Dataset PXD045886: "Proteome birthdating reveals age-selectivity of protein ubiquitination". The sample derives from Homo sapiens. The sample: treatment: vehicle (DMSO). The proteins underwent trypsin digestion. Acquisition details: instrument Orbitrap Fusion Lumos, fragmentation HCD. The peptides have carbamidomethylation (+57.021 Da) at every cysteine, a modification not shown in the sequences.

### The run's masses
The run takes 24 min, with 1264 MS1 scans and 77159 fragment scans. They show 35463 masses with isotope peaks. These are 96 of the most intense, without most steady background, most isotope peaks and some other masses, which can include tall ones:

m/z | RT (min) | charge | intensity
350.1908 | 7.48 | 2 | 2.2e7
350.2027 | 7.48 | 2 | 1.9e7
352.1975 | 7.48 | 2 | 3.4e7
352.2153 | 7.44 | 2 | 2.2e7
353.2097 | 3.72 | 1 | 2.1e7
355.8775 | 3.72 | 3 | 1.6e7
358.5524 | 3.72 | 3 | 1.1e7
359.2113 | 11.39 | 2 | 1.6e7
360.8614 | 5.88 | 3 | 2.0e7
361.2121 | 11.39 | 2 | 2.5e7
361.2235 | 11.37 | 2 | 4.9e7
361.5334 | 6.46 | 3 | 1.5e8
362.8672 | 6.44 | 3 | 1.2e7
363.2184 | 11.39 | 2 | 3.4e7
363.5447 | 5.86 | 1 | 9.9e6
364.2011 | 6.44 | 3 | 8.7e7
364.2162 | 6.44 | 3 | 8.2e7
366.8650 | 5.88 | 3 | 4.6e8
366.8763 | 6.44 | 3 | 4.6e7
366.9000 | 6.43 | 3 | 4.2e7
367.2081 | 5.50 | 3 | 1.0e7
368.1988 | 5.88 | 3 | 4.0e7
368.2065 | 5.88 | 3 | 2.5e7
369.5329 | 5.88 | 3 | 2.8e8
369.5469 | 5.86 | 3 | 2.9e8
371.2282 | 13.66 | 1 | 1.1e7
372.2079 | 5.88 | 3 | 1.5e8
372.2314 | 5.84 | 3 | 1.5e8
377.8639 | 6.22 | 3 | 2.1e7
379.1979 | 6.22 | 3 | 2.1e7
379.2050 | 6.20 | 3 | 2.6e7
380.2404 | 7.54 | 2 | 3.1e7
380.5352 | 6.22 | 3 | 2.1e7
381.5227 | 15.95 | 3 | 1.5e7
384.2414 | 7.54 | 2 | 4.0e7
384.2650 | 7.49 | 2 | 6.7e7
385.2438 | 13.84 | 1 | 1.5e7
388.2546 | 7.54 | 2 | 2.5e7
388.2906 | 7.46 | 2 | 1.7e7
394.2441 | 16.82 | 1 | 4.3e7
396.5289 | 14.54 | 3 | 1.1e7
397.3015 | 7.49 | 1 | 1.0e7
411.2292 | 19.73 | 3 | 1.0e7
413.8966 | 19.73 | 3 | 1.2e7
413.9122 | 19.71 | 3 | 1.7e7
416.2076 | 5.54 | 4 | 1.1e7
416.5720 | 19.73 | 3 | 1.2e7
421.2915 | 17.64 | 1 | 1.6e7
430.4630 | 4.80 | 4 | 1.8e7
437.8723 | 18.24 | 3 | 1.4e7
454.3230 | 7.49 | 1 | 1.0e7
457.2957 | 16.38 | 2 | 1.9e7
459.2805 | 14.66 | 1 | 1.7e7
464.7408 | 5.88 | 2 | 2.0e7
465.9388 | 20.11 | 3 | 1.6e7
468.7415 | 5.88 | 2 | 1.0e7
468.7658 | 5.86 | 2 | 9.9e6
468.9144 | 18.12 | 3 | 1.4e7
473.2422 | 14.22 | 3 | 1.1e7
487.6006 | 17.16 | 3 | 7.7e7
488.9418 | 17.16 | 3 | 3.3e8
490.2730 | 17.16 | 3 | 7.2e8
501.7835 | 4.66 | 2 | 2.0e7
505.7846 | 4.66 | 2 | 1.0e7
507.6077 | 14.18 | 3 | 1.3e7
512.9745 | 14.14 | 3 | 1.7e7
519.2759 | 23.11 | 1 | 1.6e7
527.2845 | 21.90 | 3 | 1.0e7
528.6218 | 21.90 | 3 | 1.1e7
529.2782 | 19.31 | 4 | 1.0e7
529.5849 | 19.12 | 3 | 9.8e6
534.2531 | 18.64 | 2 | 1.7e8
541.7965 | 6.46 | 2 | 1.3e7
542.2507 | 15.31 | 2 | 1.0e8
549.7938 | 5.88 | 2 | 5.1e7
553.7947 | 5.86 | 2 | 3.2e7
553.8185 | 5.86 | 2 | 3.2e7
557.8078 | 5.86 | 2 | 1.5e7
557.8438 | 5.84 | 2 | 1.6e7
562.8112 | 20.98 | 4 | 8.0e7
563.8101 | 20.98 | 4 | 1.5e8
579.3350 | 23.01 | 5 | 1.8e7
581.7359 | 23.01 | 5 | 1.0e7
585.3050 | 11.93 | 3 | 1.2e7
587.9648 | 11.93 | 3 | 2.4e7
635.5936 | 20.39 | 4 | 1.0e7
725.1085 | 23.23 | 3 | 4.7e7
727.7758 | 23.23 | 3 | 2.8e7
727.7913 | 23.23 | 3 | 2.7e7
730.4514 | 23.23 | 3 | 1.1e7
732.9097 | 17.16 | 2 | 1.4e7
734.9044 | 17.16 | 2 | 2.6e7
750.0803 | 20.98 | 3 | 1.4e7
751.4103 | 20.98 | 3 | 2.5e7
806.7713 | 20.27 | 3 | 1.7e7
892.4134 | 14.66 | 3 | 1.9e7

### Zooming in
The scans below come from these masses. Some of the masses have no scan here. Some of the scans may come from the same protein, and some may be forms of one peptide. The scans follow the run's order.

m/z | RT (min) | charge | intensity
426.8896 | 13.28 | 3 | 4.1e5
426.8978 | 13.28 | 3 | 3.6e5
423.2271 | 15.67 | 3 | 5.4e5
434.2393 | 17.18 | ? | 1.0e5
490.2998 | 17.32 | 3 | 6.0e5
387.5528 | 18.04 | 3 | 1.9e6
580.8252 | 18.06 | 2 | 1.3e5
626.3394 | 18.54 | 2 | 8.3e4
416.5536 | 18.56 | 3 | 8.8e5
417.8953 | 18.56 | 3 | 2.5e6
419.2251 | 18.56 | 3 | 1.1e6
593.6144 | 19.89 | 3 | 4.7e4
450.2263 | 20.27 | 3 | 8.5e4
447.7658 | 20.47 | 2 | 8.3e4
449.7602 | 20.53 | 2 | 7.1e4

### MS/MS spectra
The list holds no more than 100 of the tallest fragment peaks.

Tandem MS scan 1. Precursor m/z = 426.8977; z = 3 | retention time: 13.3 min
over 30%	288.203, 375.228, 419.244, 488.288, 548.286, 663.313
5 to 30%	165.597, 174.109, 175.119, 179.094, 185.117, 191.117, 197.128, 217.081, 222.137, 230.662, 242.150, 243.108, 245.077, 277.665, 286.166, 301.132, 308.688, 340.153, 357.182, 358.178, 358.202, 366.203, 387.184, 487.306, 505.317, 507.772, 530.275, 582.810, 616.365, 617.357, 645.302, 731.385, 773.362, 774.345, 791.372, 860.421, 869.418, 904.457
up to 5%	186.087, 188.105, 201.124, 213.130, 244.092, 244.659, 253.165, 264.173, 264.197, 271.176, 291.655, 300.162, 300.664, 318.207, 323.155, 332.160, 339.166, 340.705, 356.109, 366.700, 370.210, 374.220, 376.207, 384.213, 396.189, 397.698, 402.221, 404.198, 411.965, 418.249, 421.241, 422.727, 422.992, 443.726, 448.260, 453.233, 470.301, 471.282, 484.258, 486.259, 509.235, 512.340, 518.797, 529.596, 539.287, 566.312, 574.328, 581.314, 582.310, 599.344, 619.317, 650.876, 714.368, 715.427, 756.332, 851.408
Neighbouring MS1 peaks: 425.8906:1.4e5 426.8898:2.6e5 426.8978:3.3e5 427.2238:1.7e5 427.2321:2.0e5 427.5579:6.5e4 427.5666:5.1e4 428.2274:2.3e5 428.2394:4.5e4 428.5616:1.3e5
Sequences that fit: no peptide assigned

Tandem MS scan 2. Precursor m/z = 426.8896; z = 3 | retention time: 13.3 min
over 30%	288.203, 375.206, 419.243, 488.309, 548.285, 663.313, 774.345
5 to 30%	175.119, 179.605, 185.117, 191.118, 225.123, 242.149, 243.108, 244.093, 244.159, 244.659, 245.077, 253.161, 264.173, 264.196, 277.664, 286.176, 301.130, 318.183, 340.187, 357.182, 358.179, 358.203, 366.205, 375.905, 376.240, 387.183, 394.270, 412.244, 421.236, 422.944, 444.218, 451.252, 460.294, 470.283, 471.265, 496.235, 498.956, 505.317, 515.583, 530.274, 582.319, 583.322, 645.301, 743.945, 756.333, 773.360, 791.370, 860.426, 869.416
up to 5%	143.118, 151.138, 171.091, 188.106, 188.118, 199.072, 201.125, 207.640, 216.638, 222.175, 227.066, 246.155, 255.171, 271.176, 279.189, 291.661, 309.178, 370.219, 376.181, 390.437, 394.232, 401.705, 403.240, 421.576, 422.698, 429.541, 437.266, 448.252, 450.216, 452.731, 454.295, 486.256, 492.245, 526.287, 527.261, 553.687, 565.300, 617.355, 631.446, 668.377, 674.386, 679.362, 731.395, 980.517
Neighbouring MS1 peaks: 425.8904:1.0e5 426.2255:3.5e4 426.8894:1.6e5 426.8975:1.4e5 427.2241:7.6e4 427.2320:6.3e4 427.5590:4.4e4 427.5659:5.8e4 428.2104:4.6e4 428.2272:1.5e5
Sequences that fit: no peptide assigned

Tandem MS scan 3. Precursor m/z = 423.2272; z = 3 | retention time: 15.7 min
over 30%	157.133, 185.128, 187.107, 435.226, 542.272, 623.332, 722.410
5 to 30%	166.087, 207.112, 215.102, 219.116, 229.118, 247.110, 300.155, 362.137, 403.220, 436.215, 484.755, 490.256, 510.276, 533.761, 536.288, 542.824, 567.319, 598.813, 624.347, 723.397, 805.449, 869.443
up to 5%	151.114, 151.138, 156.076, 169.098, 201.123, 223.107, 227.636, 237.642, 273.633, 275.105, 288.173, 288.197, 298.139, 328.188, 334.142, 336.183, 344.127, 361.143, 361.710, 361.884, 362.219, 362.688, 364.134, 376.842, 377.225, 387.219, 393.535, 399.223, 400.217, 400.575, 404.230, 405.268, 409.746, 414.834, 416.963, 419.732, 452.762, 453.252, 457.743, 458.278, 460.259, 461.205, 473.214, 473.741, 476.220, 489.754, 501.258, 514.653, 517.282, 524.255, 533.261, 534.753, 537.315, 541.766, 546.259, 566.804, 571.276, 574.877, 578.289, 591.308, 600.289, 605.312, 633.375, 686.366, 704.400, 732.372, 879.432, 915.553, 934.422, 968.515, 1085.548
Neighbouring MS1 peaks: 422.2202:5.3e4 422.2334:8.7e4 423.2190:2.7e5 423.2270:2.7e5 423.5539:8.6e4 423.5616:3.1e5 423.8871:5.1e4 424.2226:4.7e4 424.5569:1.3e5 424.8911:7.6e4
Sequences that fit:
#1 ALDVM(ox)VSTFHK(+4), confident, 99%
Protein: Protein S100-A4 (S100A4, P26447)
Ions assigned: y1 = 151.138, a2 = 157.133, int. VS-H2O = 169.098, b2 = 185.128, int. VS = 187.107, int. LD-CO = 201.123, int. DV = 215.102, int. VM(ox)-CO = 219.116, int. LD = 229.118, int. VM(ox) = 247.110, y2 = 288.197, b3 = 300.155, int. LDV = 328.188, int. M(ox)VS = 334.142, y6++ = 361.710, int. DVM(ox) = 362.137, b4 = 399.223, y7++ = 435.226, y8-CH4SO++ = 452.762, int. DVM(ox)V = 461.205, int. STFH = 473.214, y8++ = 484.755, y9-CH4SO++ = 510.276, y9-H2O++ = 533.261, y9-NH3++ = 533.761, y9++ = 542.272, b5 = 546.259, y10++ = 598.813, y6-H2O = 704.400, y6 = 722.410, y7-CH4SO = 805.449, y7 = 869.443, y8 = 968.515

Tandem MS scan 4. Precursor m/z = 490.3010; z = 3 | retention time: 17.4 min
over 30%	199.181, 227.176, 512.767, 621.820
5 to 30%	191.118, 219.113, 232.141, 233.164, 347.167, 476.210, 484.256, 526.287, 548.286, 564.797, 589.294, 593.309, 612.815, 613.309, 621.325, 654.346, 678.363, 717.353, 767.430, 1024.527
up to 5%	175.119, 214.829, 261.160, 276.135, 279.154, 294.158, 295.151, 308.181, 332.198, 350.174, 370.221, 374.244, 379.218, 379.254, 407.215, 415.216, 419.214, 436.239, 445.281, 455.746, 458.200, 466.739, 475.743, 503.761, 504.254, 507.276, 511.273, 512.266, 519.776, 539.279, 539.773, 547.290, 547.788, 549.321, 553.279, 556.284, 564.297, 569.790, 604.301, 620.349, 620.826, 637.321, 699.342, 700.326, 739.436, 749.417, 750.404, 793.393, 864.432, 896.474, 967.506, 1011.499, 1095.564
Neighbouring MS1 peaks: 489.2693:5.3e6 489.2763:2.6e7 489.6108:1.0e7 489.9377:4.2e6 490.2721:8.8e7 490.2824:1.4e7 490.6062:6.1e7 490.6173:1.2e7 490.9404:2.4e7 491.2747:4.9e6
Sequences that fit: unassigned

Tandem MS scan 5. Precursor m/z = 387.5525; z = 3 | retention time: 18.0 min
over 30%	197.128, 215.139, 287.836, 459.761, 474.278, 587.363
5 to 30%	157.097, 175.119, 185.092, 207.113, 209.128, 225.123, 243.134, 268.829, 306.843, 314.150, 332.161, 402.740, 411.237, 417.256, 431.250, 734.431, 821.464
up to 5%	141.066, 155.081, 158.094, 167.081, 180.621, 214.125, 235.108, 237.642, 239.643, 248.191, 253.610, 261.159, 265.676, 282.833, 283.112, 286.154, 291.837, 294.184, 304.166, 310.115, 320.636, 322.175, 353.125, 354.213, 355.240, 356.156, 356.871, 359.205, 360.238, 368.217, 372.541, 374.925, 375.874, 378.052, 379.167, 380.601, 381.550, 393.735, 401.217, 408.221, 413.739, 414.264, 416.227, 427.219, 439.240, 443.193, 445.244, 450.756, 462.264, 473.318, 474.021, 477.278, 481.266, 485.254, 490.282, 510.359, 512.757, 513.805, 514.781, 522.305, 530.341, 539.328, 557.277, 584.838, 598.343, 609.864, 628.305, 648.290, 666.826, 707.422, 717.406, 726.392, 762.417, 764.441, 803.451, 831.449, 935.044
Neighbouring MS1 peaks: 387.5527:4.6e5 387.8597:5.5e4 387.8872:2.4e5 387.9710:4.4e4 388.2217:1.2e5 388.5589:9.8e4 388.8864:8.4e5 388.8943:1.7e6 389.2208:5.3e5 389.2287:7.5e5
Sequences that fit:
#1 ELPSFLGK(gg)R, confident, 99%
Protein: Protein S100-A4 (S100A4, P26447)
Ions assigned: int. PS-CO = 157.097, y1-NH3 = 158.094, int. PS-H2O = 167.081, y1 = 175.119, int. PS = 185.092, int. SF-CO = 207.113, a2 = 215.139, b2-H2O = 225.123, int. SF = 235.108, y3++ = 237.642, b2 = 243.134, int. FL = 261.159, y4++ = 294.184, y7+++ = 306.843, int. PSF-H2O = 314.150, b3-H2O = 322.175, int. PSF = 332.161, y5-NH3++ = 359.205, p-H2O+++ = 381.550, y6++ = 411.237, y2 = 417.256, b4 = 427.219, int. LPSF = 445.244, y7-H2O++ = 450.756, y7++ = 459.761, y3 = 474.278, b8-NH3++ = 485.254, y4 = 587.363, y5-NH3 = 717.406, y5 = 734.431, y6-H2O = 803.451, y6 = 821.464

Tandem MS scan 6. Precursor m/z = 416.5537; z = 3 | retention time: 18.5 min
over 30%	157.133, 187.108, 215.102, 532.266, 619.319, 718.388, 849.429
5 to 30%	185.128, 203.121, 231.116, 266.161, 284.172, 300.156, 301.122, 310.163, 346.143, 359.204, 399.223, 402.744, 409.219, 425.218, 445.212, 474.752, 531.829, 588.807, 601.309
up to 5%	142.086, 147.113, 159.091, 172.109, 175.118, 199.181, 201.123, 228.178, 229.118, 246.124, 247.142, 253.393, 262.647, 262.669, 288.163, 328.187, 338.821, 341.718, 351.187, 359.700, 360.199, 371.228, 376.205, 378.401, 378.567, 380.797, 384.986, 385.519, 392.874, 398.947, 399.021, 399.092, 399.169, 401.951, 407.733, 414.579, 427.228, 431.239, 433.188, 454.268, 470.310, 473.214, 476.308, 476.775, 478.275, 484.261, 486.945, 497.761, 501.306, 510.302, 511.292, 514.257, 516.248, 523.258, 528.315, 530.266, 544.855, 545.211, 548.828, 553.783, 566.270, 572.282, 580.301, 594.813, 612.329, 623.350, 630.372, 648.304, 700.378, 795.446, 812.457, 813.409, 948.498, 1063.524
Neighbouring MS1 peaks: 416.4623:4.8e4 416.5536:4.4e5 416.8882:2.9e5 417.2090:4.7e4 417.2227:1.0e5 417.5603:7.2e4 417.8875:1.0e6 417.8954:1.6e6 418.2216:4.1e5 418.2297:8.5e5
Against scan 3, the neutral mass is about 20.02 Da lighter. Shared peaks include scan 3's b2, b3 and b4. Shifted by that mass, divided by the ion's charge: that scan's y7 to 849.429, y7++ to 425.218, y8 to 948.498, y8++ to 474.752, y9++ to 532.266.
Sequences that fit:
#1 ALDVMVSTFHK, confident, 99%
Protein: Protein S100-A4 (S100A4, P26447)
Ions assigned: y1 = 147.113, a2 = 157.133, b2 = 185.128, int. VS = 187.108, int. LD-CO = 201.123, int. VM-CO = 203.121, int. DV = 215.102, int. LD = 229.118, int. VM = 231.116, y2-H2O = 266.161, y2 = 284.172, b3 = 300.156, y5++ = 310.163, int. LDV = 328.187, int. DVM = 346.143, y6-NH3++ = 351.187, y6++ = 359.700, a4 = 371.228, y10+++ = 392.874, b4 = 399.223, y7++ = 425.218, y3 = 431.239, int. DVMV = 445.212, int. STFH = 473.214, y8++ = 474.752, y9-H2O++ = 523.258, b5 = 530.266, y9++ = 532.266, y10++ = 588.807, y5-H2O = 601.309, y5 = 619.319, y6-H2O = 700.378, y6 = 718.388, y7 = 849.429, y8 = 948.498, y9 = 1063.524

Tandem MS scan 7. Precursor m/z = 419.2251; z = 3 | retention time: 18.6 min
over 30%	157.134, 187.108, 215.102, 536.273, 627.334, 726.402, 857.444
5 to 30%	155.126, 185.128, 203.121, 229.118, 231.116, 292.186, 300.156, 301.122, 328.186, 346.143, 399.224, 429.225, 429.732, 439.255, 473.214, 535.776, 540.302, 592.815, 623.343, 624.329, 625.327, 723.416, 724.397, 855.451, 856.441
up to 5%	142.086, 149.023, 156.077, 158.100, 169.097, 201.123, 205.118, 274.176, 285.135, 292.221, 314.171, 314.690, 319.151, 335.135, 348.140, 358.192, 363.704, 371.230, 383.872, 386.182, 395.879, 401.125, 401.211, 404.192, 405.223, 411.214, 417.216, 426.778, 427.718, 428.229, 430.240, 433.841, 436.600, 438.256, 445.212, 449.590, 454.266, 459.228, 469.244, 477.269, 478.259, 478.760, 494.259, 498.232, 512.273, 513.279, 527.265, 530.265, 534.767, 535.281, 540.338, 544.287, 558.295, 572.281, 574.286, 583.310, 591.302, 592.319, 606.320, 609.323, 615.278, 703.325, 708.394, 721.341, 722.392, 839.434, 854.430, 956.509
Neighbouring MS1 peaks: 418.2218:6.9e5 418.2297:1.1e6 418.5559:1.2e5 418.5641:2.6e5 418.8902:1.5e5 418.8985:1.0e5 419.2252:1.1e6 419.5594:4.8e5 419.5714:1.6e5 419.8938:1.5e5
Relative to scan 6, this peptide measures about 8.01 Da heavier. The peaks in common include that scan's b2, b3, b4 and b5. Moved by the same mass, divided by the ion's charge: that scan's y1 to 155.126, y2 to 292.186, y3 to 439.255, y5 to 627.334, y5++ to 314.171.
Sequences that fit:
#1 ALDVMVSTFHK(+8), confident, 99%
Protein: Protein S100-A4 (S100A4, P26447)
Ions assigned: y1 = 155.126, a2 = 157.134, int. VS-H2O = 169.097, b2 = 185.128, int. VS = 187.108, int. LD-CO = 201.123, int. VM-CO = 203.121, int. DV = 215.102, int. LD = 229.118, int. VM = 231.116, y2-H2O = 274.176, int. FH = 285.135, y2 = 292.186, b3 = 300.156, y5++ = 314.171, int. LDV = 328.186, int. DVM = 346.143, y6++ = 363.704, a4 = 371.230, int. TFH = 386.182, b4 = 399.224, int. VMVS = 417.216, y7++ = 429.225, y3 = 439.255, int. DVMV = 445.212, int. LDVM = 459.228, int. STFH = 473.214, y8++ = 478.760, y9-H2O++ = 527.265, b5 = 530.265, y9++ = 536.273, y4 = 540.302, y10++ = 592.815, y5-H2O = 609.323, y5 = 627.334, y6-H2O = 708.394, y6 = 726.402, y7-H2O = 839.434, y7 = 857.444, y8 = 956.509

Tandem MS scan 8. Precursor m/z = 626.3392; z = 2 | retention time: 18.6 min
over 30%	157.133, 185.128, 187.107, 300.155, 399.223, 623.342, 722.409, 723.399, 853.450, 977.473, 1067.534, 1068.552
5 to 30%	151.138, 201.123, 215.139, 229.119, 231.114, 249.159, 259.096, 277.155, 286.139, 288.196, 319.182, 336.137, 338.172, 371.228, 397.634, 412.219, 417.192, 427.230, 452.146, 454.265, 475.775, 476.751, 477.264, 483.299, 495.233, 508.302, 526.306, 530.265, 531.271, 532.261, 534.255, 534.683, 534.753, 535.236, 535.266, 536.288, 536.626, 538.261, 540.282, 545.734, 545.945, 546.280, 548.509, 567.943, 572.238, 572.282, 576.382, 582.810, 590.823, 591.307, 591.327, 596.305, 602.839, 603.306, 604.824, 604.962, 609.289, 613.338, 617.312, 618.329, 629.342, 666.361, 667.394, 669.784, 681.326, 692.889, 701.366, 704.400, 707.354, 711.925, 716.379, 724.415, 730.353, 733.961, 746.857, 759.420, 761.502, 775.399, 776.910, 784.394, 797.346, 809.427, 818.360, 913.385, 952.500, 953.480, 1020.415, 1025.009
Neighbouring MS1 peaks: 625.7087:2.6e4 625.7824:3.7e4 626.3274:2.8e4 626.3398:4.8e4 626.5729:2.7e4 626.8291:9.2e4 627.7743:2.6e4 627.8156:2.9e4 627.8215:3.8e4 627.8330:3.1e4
Relative to scan 6, this peptide measures about 4.02 Da heavier. Shared peaks include scan 6's b2, b3, b4 and b5. Moved by the same mass: that scan's y1 to 151.138, y2 to 288.196, y5 to 623.342, y6 to 722.409, y7 to 853.450.
Sequences that fit:
#1 ALDVMVSTFHK(+4), confident, 99%
Protein: Protein S100-A4 (S100A4, P26447)
Ions assigned: y1 = 151.138, a2 = 157.133, b2 = 185.128, y2 = 288.196, b3 = 300.155, a4 = 371.228, b4 = 399.223, y7++ = 427.230, b5 = 530.265, y10++ = 590.823, y10++ isotope = 591.327, y5 = 623.342, y6-H2O = 704.400, y6 = 722.409, y7 = 853.450, y9 = 1067.534

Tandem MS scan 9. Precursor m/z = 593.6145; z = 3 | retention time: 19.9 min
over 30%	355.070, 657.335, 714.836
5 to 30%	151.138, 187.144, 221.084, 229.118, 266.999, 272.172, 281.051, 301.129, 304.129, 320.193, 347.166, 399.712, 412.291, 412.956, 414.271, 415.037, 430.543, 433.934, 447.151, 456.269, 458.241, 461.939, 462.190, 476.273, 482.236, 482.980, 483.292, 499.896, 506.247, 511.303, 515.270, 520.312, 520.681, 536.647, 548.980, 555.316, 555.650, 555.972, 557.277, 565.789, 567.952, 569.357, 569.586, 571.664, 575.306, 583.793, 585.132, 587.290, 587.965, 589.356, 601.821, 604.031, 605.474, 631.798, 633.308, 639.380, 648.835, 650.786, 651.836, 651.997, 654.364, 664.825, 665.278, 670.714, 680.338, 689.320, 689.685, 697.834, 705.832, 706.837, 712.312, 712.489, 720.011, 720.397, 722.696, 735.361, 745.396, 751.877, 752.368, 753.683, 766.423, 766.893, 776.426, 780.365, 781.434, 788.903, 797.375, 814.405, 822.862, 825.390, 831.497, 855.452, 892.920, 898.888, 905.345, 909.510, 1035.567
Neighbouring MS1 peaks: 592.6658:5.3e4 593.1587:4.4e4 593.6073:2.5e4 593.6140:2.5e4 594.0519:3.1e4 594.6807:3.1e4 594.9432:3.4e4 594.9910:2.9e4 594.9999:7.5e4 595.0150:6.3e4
Sequences that fit: unassigned

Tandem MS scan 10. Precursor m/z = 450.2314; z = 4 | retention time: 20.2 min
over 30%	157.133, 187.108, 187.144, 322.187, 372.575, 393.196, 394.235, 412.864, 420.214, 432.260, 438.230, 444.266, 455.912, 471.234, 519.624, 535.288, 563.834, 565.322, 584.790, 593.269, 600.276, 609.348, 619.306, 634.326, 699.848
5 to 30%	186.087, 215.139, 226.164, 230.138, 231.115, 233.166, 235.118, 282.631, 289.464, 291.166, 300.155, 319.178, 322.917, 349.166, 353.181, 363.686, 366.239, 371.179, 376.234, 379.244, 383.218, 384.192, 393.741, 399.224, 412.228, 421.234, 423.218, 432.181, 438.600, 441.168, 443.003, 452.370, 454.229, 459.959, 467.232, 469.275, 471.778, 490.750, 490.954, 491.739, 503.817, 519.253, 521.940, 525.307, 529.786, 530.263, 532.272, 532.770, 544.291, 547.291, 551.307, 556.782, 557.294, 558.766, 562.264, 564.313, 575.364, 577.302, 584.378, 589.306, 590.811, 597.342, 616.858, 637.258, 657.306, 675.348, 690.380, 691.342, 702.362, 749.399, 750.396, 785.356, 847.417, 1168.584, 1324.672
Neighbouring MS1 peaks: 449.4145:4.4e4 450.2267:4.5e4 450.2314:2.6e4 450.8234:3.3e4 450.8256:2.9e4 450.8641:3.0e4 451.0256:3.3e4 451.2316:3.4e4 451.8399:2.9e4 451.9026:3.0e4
Sequences that fit:
#1 ALDVMVSTFHK(gg)YSGK with an M+1 precursor, confident, 98%
Protein: Protein S100-A4 (S100A4, P26447)
Ions assigned: a2 = 157.133, y2-NH3 = 187.108, y3 = 291.166, b3 = 300.155, b4 = 399.224, y10+++ = 423.218, y4 = 454.229, y7++ = 490.750, b5 = 530.263, y8-H2O++ = 532.272, y8-H2O++ isotope = 532.770, y9++ = 584.790, y10++ = 634.326, y11++ = 699.848, y9 = 1168.584

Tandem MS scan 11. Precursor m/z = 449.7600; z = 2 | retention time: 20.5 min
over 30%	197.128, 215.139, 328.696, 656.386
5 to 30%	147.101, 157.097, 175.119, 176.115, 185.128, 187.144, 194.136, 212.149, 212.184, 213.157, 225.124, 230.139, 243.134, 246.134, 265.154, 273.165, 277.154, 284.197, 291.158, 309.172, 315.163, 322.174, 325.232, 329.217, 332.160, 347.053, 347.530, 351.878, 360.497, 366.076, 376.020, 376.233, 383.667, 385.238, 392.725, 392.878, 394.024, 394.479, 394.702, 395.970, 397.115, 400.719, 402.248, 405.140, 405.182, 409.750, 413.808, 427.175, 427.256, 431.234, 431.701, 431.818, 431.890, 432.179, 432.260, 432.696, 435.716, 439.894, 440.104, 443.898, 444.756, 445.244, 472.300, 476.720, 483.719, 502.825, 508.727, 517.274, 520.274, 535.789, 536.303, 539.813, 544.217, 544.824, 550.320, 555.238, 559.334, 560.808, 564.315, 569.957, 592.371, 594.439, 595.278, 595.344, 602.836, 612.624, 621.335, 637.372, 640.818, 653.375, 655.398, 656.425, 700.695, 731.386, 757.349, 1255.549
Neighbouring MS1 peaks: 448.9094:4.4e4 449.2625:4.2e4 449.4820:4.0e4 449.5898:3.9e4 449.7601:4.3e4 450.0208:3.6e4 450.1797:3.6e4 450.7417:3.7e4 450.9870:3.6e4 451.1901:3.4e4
Relative to scan 5, this peptide measures about 262.13 Da lighter. Recurring here: scan 5's b2. Shifted by that mass, divided by the ion's charge: that scan's y3 to 212.149 (y2 here), y4 to 325.232 (y3 here), y5 to 472.300 (y4 here), y6 to 559.334 (y5 here), y7++ to 328.696 (y6++ here).
Sequences that fit:
#1 ELPSFLGK(+8), confident, 99%
Protein: Protein S100-A4 (S100A4, P26447)
Ions assigned: y2-H2O = 194.136, y2 = 212.149, a2 = 215.139, b2-H2O = 225.124, b2 = 243.134, b3-H2O = 322.174, y3 = 325.232, y6++ = 328.696, int. PSF = 332.160, y7-H2O++ = 376.233, y7++ = 385.238, int. LPSF = 445.244, y4 = 472.300, y5 = 559.334, y6 = 656.386

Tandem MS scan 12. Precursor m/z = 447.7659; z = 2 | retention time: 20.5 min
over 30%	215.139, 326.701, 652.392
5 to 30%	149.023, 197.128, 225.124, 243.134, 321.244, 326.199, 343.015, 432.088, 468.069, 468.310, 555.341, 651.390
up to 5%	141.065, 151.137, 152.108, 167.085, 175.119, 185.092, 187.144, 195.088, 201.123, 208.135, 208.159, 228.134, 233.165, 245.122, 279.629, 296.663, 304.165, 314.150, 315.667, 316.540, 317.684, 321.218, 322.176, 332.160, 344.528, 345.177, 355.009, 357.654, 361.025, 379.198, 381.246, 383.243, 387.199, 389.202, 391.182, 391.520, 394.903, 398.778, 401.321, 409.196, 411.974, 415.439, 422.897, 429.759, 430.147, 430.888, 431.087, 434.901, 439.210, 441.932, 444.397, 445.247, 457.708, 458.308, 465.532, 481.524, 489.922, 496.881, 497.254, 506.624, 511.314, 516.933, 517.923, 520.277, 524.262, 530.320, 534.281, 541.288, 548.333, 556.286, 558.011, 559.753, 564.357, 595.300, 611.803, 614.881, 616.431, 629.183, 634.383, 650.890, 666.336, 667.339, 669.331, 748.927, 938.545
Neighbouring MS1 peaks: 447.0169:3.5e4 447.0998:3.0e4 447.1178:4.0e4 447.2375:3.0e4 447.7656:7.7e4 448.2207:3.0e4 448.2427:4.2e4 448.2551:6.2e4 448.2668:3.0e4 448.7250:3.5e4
Against scan 11, the neutral mass is about 3.99 Da lighter. The peaks in common include scan 11's b2. Moved by the same mass: that scan's y2 to 208.159, y3 to 321.244, y4 to 468.310, y5 to 555.341, y6 to 652.392.
Sequences that fit:
#1 ELPSFLGK(+4), confident, 99%
Protein: Protein S100-A4 (S100A4, P26447)
Ions assigned: y1 = 151.137, int. PS = 185.092, y2 = 208.159, a2 = 215.139, b2-H2O = 225.124, b2 = 243.134, int. PSF-H2O = 314.150, y3 = 321.244, b3-H2O = 322.176, y6++ = 326.701, int. PSF = 332.160, y7++ = 383.243, int. LPSF = 445.247, y4 = 468.310, y5 = 555.341, y6-H2O = 634.383, y6 = 652.392

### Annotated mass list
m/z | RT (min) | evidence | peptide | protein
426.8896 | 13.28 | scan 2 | unknown | -
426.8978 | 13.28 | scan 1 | unknown | -
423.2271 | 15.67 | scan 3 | ALDVM(ox)VSTFHK(+4) | S100A4
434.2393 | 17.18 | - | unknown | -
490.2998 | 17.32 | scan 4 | unknown | -
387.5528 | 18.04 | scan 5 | ELPSFLGK(gg)R | S100A4
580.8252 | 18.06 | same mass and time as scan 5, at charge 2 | ELPSFLGK(gg)R | S100A4
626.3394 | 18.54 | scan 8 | ALDVMVSTFHK(+4) | S100A4
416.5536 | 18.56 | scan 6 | ALDVMVSTFHK | S100A4
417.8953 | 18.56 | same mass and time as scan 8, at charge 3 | ALDVMVSTFHK(+4) | S100A4
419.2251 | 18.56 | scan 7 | ALDVMVSTFHK(+8) | S100A4
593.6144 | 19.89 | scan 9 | unknown | -
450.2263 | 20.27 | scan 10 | ALDVMVSTFHK(gg)YSGK with an M+1 precursor | S100A4
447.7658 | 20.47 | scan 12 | ELPSFLGK(+4) | S100A4
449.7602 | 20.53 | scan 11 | ELPSFLGK(+8) | S100A4

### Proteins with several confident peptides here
- Scans 3, 5, 6, 7, 8, 10, 11 and 12: 4 peptides of Protein S100-A4 (S100A4, P26447). These scans cover residues 8-22 and 41-49 of its 101 residues.